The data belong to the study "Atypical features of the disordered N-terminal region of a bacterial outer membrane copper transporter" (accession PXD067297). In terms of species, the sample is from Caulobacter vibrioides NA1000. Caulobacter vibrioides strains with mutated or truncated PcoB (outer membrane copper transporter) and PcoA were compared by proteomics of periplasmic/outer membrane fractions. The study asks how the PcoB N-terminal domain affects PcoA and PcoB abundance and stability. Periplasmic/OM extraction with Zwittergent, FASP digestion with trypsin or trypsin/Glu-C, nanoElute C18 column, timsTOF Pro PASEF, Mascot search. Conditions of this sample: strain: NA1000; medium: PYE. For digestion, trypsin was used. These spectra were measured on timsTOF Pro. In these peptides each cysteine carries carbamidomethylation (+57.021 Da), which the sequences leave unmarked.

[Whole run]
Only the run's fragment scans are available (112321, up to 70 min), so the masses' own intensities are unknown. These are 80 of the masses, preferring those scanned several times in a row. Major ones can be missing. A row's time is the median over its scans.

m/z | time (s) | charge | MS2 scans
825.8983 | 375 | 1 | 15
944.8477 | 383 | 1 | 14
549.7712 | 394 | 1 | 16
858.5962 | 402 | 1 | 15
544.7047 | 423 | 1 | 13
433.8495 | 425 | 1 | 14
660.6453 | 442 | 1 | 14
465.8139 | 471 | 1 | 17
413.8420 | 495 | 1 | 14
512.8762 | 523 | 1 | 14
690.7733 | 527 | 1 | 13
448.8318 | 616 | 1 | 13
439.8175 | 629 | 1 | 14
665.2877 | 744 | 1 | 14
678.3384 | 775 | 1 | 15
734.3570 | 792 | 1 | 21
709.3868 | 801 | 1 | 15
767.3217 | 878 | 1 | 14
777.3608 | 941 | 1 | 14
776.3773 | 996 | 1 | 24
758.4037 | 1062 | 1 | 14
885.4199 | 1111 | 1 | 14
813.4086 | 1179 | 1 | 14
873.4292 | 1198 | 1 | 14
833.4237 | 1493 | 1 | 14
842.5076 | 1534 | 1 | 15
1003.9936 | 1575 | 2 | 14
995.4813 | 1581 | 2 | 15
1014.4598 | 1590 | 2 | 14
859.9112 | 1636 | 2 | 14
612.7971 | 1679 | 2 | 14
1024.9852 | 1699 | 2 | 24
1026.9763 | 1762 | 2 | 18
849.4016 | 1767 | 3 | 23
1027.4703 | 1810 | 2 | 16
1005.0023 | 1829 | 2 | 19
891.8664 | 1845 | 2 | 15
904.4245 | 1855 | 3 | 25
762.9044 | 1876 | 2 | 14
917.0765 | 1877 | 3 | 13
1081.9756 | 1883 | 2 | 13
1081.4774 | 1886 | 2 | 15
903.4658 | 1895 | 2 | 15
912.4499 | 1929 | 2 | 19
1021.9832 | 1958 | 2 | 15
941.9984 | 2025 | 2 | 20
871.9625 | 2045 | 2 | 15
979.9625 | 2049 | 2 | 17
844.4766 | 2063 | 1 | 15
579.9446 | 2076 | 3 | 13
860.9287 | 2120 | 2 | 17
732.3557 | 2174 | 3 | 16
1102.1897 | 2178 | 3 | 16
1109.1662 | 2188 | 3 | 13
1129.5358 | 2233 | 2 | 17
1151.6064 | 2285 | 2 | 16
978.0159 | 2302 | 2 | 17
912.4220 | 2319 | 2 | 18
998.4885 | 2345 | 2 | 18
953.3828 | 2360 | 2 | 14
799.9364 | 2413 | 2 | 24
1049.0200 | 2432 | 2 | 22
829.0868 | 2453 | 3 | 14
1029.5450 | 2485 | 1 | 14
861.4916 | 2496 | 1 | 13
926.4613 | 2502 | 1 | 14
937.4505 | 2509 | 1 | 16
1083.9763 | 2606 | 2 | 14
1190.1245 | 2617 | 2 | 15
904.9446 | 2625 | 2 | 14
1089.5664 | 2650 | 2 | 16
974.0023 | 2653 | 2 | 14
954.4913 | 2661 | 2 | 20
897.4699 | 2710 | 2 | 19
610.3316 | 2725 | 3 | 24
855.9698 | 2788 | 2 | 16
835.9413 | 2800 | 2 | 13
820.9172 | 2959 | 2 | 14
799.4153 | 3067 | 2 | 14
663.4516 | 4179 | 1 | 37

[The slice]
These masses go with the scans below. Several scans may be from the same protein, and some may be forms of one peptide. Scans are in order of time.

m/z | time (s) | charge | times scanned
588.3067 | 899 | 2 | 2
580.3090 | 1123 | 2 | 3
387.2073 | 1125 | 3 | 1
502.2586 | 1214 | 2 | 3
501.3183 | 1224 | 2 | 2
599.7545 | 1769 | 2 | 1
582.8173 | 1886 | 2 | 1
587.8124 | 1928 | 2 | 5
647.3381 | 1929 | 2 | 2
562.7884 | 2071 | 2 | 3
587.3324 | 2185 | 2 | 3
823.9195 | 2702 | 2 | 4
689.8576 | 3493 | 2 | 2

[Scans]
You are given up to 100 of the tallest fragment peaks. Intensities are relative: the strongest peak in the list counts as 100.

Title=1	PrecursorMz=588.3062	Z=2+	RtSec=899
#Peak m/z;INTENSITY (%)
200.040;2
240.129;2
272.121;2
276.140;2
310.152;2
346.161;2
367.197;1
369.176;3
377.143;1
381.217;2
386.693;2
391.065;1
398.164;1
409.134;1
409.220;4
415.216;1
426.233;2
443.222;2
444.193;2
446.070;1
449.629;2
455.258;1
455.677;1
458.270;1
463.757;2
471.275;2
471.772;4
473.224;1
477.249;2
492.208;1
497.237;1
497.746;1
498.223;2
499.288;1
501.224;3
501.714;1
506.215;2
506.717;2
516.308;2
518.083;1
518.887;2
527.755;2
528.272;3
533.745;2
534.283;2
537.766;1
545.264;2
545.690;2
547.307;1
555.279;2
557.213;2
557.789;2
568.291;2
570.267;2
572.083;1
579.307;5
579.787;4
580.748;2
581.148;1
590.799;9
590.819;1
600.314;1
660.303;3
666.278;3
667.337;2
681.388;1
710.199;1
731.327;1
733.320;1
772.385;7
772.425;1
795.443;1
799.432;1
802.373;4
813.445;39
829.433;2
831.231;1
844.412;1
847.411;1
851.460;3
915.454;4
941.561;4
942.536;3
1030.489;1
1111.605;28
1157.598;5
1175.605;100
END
Marked peaks: y5 516.308 | y8 +PAE 813.445 | y9²⁺ +K 471.275 | b6 660.303 | b7 +A 731.327 | b8 +L 844.412 | b9 +A 915.454 | y5-NH3 499.288 | y8-H2O 795.443 | b7-CH4SO 667.337 | b9-CH4SO 851.460 | precursor-H2O²⁺ 579.307 | precursor-NH3²⁺ 579.787 | precursor 1175.605
Rank 1: SM[Oxidation]KPAEALANK, probability 99%
Source protein: Multifunctional fatty acid oxidation complex subunit alpha FadJ (CCNA_00074, A0A0H3C4F3)

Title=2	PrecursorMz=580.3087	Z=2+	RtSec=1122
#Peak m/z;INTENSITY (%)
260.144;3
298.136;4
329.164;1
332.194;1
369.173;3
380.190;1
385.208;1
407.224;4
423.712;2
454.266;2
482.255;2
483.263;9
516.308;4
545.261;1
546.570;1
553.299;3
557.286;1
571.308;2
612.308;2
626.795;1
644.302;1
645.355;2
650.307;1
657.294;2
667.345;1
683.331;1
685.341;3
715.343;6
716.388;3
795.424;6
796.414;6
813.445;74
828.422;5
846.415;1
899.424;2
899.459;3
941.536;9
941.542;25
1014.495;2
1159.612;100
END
Against scan 1, the neutral mass is about 15.99 Da lighter. Shared peaks include that scan's y5 and y8. Shifted by that mass: that scan's b6 to 644.302, b7 to 715.343, b8 to 828.422, b9 to 899.459.
Marked peaks: y3 +ANK 332.194 | y5 +AL 516.308 | y6 +E 645.355 | y7 +A 716.388 | y8 +P 813.445 | y8²⁺ 407.224 | y9 +K 941.542 | b6 644.302 | b7 +A 715.343 | b8 +L 828.422 | b9 +A 899.459 | y8-H2O 795.424 | y8-NH3 796.414 | b3-H2O 329.164 | precursor-H2O²⁺ 571.308 | precursor 1159.612 | int PAE 298.136 | int PAEA 369.173 | int AEAL 385.208 | int PAEAL 482.255
Rank 1: SMKPAEALANK, probability 99%
Source protein: Multifunctional fatty acid oxidation complex subunit alpha FadJ (CCNA_00074, A0A0H3C4F3)

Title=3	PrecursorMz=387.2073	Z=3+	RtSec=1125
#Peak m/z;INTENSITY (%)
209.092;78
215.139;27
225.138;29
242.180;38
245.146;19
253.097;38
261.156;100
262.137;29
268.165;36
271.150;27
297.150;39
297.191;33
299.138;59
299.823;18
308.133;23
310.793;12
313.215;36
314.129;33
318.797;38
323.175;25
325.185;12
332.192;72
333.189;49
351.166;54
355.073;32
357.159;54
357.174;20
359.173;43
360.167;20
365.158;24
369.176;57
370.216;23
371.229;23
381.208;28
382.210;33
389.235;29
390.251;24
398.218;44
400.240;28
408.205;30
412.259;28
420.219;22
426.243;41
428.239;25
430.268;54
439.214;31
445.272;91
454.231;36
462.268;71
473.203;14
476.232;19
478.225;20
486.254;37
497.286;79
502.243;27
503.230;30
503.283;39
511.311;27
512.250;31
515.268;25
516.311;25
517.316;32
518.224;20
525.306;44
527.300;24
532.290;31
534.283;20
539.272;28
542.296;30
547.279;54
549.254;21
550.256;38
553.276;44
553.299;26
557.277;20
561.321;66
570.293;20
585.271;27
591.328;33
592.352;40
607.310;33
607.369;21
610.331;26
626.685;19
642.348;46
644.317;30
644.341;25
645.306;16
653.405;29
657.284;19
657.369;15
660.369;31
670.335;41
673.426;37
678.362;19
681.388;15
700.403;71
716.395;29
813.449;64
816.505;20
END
The same neutral mass as scan 2, in a different charge state and at about the same time. The peaks in common include that scan's b6, y3, y5, y7 and y8.
Marked peaks: y2 +NK 261.156 | y3 +A 332.192 | y4 +L 445.272 | y5 +A 516.311 | y7 +AE 716.395 | y8 +P 813.449 | b5 515.268 | b6 +E 644.317 | y8-H2O²⁺ 398.218 | y9-H2O²⁺ 462.268 | precursor-H2O³⁺ 381.208
Rank 1: SMKPAEALANK, probability 98%
Source protein: Multifunctional fatty acid oxidation complex subunit alpha FadJ (CCNA_00074, A0A0H3C4F3)

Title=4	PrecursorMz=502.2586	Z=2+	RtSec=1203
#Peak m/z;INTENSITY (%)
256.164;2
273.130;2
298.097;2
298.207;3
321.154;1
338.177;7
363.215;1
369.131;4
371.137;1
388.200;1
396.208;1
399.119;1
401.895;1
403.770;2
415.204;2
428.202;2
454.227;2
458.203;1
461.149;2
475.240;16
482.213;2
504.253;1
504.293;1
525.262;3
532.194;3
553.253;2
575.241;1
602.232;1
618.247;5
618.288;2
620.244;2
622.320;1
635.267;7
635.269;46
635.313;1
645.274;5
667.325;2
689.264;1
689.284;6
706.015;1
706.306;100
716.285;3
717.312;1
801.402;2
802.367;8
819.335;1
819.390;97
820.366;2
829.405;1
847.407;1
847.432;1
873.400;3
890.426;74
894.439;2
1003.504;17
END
Marked peaks: y2 +YR 338.177 | y3 +H 475.240 | y4 +C 635.269 | y5 +A 706.306 | y6 +L 819.390 | y7 +A 890.426 | b3 +IAL 298.207 | b7 829.405 | b7²⁺ 415.204 | y2-NH3 321.154 | y4-NH3 618.247 | y5-NH3 689.284 | y6-NH3 802.367 | y7-NH3 873.400 | a7 801.402 | precursor 1003.504 | int ALA 256.164 | int CH 298.097 | int ACH 369.131 | int LACH 482.213 | int ACHY 532.194
Rank 1: IALACHYR, probability 99%
Source protein: Multifunctional fatty acid oxidation complex subunit alpha FadJ (CCNA_00074, A0A0H3C4F3)

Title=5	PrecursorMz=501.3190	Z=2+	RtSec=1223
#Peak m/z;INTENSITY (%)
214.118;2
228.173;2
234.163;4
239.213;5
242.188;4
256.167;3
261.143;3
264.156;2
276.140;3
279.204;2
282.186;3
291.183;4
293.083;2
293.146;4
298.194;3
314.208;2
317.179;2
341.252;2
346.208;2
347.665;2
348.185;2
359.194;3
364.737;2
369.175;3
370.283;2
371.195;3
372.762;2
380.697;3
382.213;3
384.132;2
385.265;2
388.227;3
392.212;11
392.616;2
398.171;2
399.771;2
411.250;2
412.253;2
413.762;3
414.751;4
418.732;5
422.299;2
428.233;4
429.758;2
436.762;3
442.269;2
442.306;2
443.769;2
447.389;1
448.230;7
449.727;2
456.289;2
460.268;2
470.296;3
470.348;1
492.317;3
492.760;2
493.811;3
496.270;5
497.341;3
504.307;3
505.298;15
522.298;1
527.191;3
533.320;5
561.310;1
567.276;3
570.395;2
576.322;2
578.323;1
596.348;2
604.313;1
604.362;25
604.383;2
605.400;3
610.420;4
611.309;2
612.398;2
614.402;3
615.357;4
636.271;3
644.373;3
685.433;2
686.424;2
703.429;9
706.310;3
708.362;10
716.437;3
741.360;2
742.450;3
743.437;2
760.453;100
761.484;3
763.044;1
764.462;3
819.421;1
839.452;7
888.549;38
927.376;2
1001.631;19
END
Marked peaks: y4 392.212 | y5 +I 505.298 | y6 +V 604.362 | y7 +V 703.429 | y8 +G 760.453 | y9 +K 888.549 | b2 +IK 242.188 | b5 +GVV 497.341 | b6 +I 610.420 | y8-H2O 742.450 | y8-NH3 743.437 | precursor-H2O²⁺ 492.317 | precursor 1001.631 | int VIT 314.208
Rank 1: IKGVVITSGK, probability 99%
Source protein: Multifunctional fatty acid oxidation complex subunit alpha FadJ (CCNA_00074, A0A0H3C4F3)

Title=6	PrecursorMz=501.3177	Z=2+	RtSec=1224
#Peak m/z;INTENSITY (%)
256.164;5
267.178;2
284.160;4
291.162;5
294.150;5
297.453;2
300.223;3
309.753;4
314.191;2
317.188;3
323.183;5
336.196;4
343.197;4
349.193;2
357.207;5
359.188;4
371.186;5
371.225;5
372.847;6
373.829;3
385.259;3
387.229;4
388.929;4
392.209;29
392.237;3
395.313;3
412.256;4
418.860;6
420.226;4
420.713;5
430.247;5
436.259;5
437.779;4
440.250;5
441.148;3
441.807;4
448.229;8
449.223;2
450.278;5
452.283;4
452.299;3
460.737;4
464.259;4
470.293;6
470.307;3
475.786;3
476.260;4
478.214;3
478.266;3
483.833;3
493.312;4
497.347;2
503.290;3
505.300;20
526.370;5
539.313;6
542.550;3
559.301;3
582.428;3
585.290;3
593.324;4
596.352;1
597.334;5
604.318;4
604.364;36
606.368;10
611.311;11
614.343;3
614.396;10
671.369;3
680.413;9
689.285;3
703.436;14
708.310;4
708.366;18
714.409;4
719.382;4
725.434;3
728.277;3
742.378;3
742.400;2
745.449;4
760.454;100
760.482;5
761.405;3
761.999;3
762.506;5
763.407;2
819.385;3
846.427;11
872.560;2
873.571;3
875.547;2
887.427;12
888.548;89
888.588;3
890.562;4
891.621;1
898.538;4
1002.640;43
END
Same precursor as scan 5 and at about the same time. Shared peaks include that scan's b5, y4, y5, y6, y7, y8 and y9.
Marked peaks: y3 +SGK 291.162 | y4 +T 392.209 | y5 +I 505.300 | y6 +V 604.364 | y7 +V 703.436 | y8 +G 760.454 | y9 +K 888.548 | b5 497.347 | y9-NH3²⁺ 436.259 | int GVV 256.164
Rank 1: IKGVVITSGK, probability 99%
Source protein: Multifunctional fatty acid oxidation complex subunit alpha FadJ (CCNA_00074, A0A0H3C4F3)

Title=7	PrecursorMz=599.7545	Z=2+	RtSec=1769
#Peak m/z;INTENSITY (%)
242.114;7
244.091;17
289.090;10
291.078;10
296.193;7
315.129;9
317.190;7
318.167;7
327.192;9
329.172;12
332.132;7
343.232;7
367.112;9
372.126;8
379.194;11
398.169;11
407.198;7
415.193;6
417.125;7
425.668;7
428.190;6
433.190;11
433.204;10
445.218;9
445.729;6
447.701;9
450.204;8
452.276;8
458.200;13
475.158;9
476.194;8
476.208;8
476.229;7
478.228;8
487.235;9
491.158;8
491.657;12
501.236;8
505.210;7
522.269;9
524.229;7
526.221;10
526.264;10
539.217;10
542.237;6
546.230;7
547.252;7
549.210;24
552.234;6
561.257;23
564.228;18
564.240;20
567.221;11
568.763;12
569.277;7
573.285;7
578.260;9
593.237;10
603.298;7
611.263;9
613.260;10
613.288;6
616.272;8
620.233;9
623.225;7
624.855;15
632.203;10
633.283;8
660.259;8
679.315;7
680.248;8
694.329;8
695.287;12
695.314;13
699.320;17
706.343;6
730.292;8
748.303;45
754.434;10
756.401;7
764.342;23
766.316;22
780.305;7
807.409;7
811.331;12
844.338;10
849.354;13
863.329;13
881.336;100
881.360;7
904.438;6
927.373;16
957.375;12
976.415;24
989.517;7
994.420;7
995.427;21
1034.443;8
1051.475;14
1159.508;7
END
Marked peaks: y3 +LGE 318.167 | y4 +D 433.190 | y6 +GA 561.257 | b4 407.198 | b5 +C 567.221 | b7 +AG 695.287 | b8 +A 766.316 | b9 +D 881.336 | b10 +L 994.420 | b3-H2O 242.114 | b5-H2O 549.210 | b8-H2O 748.303 | b9-H2O 863.329 | b10-H2O 976.415 | a4 379.194 | int GAD 244.091 | int AGAD 315.129
Rank 1: TTGFCAGADLGE, probability 99%
Source protein: Multifunctional fatty acid oxidation complex subunit alpha FadJ (CCNA_00074, A0A0H3C4F3)

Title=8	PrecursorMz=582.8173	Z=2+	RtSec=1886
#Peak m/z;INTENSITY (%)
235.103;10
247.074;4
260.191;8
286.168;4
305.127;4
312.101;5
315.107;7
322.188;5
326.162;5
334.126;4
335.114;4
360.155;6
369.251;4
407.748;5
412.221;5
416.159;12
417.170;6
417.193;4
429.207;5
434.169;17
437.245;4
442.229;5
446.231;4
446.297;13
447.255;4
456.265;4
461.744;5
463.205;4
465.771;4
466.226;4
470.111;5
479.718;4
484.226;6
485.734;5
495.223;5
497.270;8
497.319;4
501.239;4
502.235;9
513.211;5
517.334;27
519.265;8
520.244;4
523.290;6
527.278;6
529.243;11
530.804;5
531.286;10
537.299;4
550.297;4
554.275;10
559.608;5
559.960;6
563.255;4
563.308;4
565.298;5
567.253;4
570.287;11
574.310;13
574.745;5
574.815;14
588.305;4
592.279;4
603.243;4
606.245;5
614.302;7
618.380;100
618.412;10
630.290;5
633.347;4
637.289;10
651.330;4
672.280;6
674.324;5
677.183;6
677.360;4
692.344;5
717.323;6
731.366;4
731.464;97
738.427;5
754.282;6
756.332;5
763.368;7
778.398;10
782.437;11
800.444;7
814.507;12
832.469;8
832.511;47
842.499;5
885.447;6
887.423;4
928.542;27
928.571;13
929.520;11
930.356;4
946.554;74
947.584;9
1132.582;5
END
Marked peaks: y4 446.297 | y5 +A 517.334 | y6 +T 618.380 | y7 +L 731.464 | y8 +T 832.511 | y9 +N 946.554 | b4 434.169 | y8-H2O 814.507 | y9-H2O 928.542 | y9-NH3 929.520 | b4-H2O 416.159 | b5-H2O 529.243 | b6-H2O 630.290 | b9-H2O 887.423 | a3 305.127
Rank 1: SMNTLTASVIK, probability 99%
Source protein: Multifunctional fatty acid oxidation complex subunit alpha FadJ (CCNA_00074, A0A0H3C4F3)

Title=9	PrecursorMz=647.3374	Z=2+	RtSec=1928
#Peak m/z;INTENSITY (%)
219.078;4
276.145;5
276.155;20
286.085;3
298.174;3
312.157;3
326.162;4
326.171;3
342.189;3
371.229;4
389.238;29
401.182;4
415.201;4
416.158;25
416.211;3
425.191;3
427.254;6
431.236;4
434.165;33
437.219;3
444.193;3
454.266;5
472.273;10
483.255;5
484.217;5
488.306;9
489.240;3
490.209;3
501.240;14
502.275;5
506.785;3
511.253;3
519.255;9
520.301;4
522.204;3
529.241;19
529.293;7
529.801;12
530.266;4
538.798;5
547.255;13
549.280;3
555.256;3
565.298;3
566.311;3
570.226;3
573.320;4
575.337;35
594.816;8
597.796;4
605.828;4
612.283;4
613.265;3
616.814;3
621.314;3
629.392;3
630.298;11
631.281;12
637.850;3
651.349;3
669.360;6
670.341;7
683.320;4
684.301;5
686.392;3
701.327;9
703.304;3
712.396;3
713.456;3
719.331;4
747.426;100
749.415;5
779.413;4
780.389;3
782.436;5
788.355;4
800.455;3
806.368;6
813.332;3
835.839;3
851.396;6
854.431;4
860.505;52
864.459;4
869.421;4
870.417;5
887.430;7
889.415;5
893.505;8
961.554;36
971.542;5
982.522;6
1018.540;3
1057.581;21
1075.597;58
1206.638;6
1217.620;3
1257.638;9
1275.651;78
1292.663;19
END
Relative to scan 8, this peptide measures about 129.04 Da heavier. Shared peaks include scan 8's b4. Shifted by that mass: that scan's y4 to 575.337 (y5 here), y6 to 747.426 (y7 here), y7 to 860.505 (y8 here), y8 to 961.554 (y9 here), y9 to 1075.597 (y10 here).
Marked peaks: y2 +KE 276.155 | y3 +I 389.238 | y4 +V 488.306 | y5 +S 575.337 | y7 +TA 747.426 | y8 +L 860.505 | y9 +T 961.554 | y10 +N 1075.597 | y11 +M 1206.638 | b2 +SM 219.078 | b4 +NT 434.165 | b5 +L 547.255 | b7 +TA 719.331 | b8 +S 806.368 | y3-H2O 371.229 | y9-H2O²⁺ 472.273 | y10-H2O 1057.581 | y10-H2O²⁺ 529.293 | y11-H2O²⁺ 594.816 | b4-H2O 416.158 | b5-H2O 529.241 | b7-H2O 701.327 | b8-H2O 788.355 | b9-H2O 887.430 | b11-NH3²⁺ 565.298 | a5 519.255
Rank 1: SMNTLTASVIKE, probability 99%
Source protein: Multifunctional fatty acid oxidation complex subunit alpha FadJ (CCNA_00074, A0A0H3C4F3)

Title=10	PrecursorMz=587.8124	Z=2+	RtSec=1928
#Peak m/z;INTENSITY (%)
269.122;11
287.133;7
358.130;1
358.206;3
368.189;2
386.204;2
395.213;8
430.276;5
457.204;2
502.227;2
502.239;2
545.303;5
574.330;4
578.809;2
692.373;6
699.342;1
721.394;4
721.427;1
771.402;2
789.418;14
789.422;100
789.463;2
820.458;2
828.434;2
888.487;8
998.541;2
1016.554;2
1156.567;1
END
Marked peaks: y4 430.276 | y5 +D 545.303 | y6 +F 692.373 | y7 +P 789.422 | y7²⁺ 395.213 | y8 +V 888.487 | y9 +Q 1016.554 | b3 +GTQ 287.133 | b4 +V 386.204 | y7-H2O 771.402 | y9-H2O 998.541 | b3-H2O 269.122 | b4-H2O 368.189 | a4 358.206 | precursor-H2O²⁺ 578.809 | int PFDAA 502.227
Rank 1: GTQVPFDAAIR, probability 99%
Source protein: Multifunctional fatty acid oxidation complex subunit alpha FadJ (CCNA_00074, A0A0H3C4F3)

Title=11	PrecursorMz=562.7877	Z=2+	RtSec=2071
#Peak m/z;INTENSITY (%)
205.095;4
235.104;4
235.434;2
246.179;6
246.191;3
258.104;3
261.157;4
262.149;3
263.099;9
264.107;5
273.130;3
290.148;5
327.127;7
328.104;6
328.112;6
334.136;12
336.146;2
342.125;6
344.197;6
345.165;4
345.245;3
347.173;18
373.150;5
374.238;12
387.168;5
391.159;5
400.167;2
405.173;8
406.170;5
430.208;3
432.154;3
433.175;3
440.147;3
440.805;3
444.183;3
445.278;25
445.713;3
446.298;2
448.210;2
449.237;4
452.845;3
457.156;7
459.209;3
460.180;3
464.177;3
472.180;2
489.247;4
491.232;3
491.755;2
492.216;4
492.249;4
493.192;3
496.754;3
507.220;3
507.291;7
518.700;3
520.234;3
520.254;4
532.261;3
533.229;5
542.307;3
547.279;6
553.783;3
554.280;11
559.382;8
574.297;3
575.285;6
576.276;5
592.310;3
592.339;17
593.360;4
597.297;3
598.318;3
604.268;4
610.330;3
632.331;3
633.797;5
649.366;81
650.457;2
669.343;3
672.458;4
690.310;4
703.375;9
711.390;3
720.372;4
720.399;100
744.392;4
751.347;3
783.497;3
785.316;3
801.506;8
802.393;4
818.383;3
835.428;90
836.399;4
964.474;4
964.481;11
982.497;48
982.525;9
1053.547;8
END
Marked peaks: y2 +NK 261.157 | y3 +L 374.238 | y4 +A 445.278 | y5 +F 592.339 | y6 +G 649.366 | y7 +A 720.399 | y8 +D 835.428 | y9 +F 982.497 | y9²⁺ 491.755 | y10 +A 1053.547 | b3 +AAF 290.148 | b4 +D 405.173 | b6 +AG 533.229 | b8 +FA 751.347 | y6-NH3 632.331 | y7-NH3 703.375 | y9-H2O 964.481 | b4-H2O 387.168 | precursor-H2O²⁺ 553.783 | precursor-NH3²⁺ 554.280 | int GF 205.095 | int AFD 334.136 | int AGFA 347.173 | int FDAG 391.159
Rank 1: AAFDAGFALNK, probability 99%
Source protein: Multifunctional fatty acid oxidation complex subunit alpha FadJ (CCNA_00074, A0A0H3C4F3)

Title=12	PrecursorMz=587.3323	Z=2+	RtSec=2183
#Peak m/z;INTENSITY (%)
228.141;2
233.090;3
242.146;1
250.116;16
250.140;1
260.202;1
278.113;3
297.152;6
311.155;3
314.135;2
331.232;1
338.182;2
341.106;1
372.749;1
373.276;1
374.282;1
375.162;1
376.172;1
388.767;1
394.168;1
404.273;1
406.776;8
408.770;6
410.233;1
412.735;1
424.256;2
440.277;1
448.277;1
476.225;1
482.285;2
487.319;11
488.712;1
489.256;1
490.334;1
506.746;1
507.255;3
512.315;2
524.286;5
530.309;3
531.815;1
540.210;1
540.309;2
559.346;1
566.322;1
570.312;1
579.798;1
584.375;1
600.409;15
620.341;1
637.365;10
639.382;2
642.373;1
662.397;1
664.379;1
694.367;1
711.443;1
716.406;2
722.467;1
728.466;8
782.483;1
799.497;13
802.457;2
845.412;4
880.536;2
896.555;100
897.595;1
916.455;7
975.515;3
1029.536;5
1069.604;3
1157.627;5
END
Marked peaks: y2 +LK 260.202 | y3 +I 373.276 | y4 +N 487.319 | y5 +L 600.409 | y6 +Q 728.466 | y7 +A 799.497 | y8 +P 896.555 | y9²⁺ +Y 530.309 | b2 +NY 278.113 | b3 +P 375.162 | y6-NH3 711.443 | y7-NH3 782.483 | y8-NH3²⁺ 440.277 | a2 250.116 | int PAQ 297.152 | int PAQLNI 637.365
Rank 1: NYPAQLNILK, probability 99%
Source protein: Multifunctional fatty acid oxidation complex subunit alpha FadJ (CCNA_00074, A0A0H3C4F3)

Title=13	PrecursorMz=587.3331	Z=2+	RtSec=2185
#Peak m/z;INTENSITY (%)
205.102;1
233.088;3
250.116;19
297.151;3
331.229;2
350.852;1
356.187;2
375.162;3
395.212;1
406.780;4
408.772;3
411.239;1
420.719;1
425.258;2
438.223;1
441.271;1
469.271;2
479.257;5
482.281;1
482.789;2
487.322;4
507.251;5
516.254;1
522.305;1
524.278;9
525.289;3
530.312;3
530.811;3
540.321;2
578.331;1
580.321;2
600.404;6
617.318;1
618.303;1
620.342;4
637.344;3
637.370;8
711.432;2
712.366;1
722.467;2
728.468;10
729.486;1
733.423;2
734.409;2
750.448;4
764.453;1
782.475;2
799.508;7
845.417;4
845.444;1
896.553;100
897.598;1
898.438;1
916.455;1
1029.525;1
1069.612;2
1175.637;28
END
Same precursor as scan 12 and at about the same time. Recurring here: scan 12's b3, y4, y5, y6, y7, y8 and y9²⁺.
Marked peaks: y4 487.322 | y5 +L 600.404 | y6 +Q 728.468 | y7 +A 799.508 | y8 +P 896.553 | y9²⁺ +Y 530.312 | b3 +NYP 375.162 | y6-NH3 711.432 | y7-NH3 782.475 | a2 250.116 | precursor-H2O²⁺ 578.331 | int PAQLN 524.278 | y9²⁺+i 530.811
Rank 1: NYPAQLNILK, probability 99%
Source protein: Multifunctional fatty acid oxidation complex subunit alpha FadJ (CCNA_00074, A0A0H3C4F3)

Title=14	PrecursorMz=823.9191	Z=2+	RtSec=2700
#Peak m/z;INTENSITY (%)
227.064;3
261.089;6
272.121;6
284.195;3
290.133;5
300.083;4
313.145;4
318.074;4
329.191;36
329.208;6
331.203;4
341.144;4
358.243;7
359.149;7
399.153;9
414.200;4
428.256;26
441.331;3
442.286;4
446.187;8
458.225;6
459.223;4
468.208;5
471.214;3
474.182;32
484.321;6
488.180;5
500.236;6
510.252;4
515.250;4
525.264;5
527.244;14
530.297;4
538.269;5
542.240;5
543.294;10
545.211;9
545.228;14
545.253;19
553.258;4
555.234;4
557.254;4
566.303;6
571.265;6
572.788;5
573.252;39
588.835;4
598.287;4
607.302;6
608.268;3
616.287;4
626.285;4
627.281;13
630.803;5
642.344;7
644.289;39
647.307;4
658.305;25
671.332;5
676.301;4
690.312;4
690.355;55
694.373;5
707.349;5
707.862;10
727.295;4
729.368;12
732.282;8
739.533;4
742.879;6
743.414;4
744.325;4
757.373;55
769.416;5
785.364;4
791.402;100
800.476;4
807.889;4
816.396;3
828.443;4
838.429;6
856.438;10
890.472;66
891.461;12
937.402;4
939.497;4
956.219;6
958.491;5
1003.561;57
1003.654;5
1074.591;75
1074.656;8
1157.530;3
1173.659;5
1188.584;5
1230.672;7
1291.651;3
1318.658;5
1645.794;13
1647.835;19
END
Marked peaks: y3 +PGR 329.191 | y4 +V 428.256 | y5 +D 543.294 | y6 +F 690.355 | y7 +T 791.402 | y8 +V 890.472 | y9 +L 1003.561 | y10 +A 1074.591 | y11 +V 1173.659 | y12 +G 1230.672 | b5 474.182 | b6 +V 573.252 | b7 +A 644.289 | b8 +L 757.373 | b9 +V 856.438 | b13 1318.658 | y14-H2O²⁺ 707.862 | b4-H2O 399.153 | b6-H2O 555.234 | b7-H2O 626.285 | b9-H2O 838.429 | a5 446.187 | a6 545.253 | a9 828.443 | int DGV 272.121 | int VAL 284.195 | int FDVP 459.223
Rank 1: VDSDGVALVTFDVPGR, probability 99%
Source protein: Multifunctional fatty acid oxidation complex subunit alpha FadJ (CCNA_00074, A0A0H3C4F3)

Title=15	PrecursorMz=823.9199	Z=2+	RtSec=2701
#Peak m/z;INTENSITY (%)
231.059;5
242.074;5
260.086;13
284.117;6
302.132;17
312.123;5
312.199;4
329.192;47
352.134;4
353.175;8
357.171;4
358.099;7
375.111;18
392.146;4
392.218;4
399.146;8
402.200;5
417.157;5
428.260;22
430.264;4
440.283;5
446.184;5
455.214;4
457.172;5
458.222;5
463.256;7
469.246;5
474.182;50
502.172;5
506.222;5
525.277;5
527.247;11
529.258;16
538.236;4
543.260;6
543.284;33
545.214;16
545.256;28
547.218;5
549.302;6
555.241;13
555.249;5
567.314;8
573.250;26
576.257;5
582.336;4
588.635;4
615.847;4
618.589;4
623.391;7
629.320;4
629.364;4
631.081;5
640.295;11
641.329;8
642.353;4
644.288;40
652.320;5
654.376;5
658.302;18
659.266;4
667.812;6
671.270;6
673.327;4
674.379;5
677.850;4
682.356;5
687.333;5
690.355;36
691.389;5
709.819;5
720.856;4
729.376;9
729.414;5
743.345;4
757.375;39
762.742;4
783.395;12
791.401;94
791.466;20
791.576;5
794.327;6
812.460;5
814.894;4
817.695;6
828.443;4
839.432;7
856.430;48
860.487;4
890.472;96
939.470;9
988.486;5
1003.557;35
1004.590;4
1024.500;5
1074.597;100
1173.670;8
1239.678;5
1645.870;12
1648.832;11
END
The same precursor as scan 14 and at about the same time. Recurring here: that scan's y4, y5, y6, y7, y8, y9, y10 and y11.
Marked peaks: y3 +PGR 329.192 | y4 +V 428.260 | y5 +D 543.284 | y6 +F 690.355 | y7 +T 791.401 | y8 +V 890.472 | y9 +L 1003.557 | y10 +A 1074.597 | y11 +V 1173.670 | y12²⁺ +G 615.847 | b3 +VDS 302.132 | b4 +D 417.157 | b5 +G 474.182 | b6 +V 573.250 | b7 +A 644.288 | b8 +L 757.375 | b9 +V 856.430 | y5-H2O 525.277 | y6-NH3 673.327 | b4-H2O 399.146 | b6-H2O 555.241 | b10-H2O 939.470 | a5 446.184 | a6 545.256 | a8 729.376 | a9 828.443 | int SDG-H2O 242.074 | int SDG 260.086 | int DSDG 375.111
Rank 1: VDSDGVALVTFDVPGR, probability 99%
Source protein: Multifunctional fatty acid oxidation complex subunit alpha FadJ (CCNA_00074, A0A0H3C4F3)

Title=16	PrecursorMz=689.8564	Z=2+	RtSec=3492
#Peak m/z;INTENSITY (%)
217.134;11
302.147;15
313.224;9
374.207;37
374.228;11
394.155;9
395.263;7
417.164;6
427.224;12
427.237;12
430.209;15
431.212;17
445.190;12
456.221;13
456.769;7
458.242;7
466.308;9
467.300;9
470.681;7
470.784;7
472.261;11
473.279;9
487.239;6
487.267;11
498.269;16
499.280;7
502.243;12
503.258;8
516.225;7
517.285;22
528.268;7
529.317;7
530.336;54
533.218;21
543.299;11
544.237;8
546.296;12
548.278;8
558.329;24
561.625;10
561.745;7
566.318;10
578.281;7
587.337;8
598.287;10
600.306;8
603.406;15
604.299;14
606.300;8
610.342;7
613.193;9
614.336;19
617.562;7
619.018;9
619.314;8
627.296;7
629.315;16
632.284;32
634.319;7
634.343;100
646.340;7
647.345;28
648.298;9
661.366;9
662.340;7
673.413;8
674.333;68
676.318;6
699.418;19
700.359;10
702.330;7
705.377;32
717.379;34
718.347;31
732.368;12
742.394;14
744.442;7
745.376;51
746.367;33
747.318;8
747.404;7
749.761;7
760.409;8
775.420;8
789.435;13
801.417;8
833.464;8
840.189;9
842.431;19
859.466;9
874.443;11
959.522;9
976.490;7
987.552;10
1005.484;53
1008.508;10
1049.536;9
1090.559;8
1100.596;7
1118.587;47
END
Marked peaks: y3 +LLE 374.228 | y5 +PY 634.343 | y6 +A 705.377 | b7 674.333 | b8 +A 745.376 | b9 +P 842.431 | b10 +Y 1005.484 | b11 +L 1118.587 | a2 217.134 | a7 646.340 | a8 717.379 | int PYL 374.207
Rank 1: LMGVMAAAPYLLE, probability 55%; or something unlisted, probability 45%
Source protein: Multifunctional fatty acid oxidation complex subunit alpha FadJ (CCNA_00074, A0A0H3C4F3), if the peptide is right

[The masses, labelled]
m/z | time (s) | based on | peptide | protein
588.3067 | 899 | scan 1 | SM[Oxidation]KPAEALANK | Multifunctional fatty acid oxidation complex subunit alpha FadJ (A0A0H3C4F3)
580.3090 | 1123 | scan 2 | SMKPAEALANK | Multifunctional fatty acid oxidation complex subunit alpha FadJ (A0A0H3C4F3)
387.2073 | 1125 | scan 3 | SMKPAEALANK | Multifunctional fatty acid oxidation complex subunit alpha FadJ (A0A0H3C4F3)
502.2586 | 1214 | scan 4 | IALACHYR | Multifunctional fatty acid oxidation complex subunit alpha FadJ (A0A0H3C4F3)
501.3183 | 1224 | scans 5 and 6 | IKGVVITSGK | Multifunctional fatty acid oxidation complex subunit alpha FadJ (A0A0H3C4F3)
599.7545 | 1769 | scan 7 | TTGFCAGADLGE | Multifunctional fatty acid oxidation complex subunit alpha FadJ (A0A0H3C4F3)
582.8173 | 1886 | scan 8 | SMNTLTASVIK | Multifunctional fatty acid oxidation complex subunit alpha FadJ (A0A0H3C4F3)
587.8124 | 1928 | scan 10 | GTQVPFDAAIR | Multifunctional fatty acid oxidation complex subunit alpha FadJ (A0A0H3C4F3)
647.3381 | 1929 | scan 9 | SMNTLTASVIKE | Multifunctional fatty acid oxidation complex subunit alpha FadJ (A0A0H3C4F3)
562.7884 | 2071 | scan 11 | AAFDAGFALNK | Multifunctional fatty acid oxidation complex subunit alpha FadJ (A0A0H3C4F3)
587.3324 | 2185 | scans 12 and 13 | NYPAQLNILK | Multifunctional fatty acid oxidation complex subunit alpha FadJ (A0A0H3C4F3)
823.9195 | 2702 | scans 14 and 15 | VDSDGVALVTFDVPGR | Multifunctional fatty acid oxidation complex subunit alpha FadJ (A0A0H3C4F3)
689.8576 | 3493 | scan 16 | LMGVMAAAPYLLE (uncertain) | Multifunctional fatty acid oxidation complex subunit alpha FadJ (A0A0H3C4F3), if the peptide is right

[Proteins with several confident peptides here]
- Scans 1, 2, 3, 4, 5, 6, 7, 8, 9, 10, 11, 12, 13, 14 and 15: 10 peptides of Multifunctional fatty acid oxidation complex subunit alpha FadJ (CCNA_00074, A0A0H3C4F3). These scans cover residues 8-35, 49-70, 90-100, 127-134, 181-191, 255-264 and 269-279 of its 733 residues. Scan 16 may belong here too.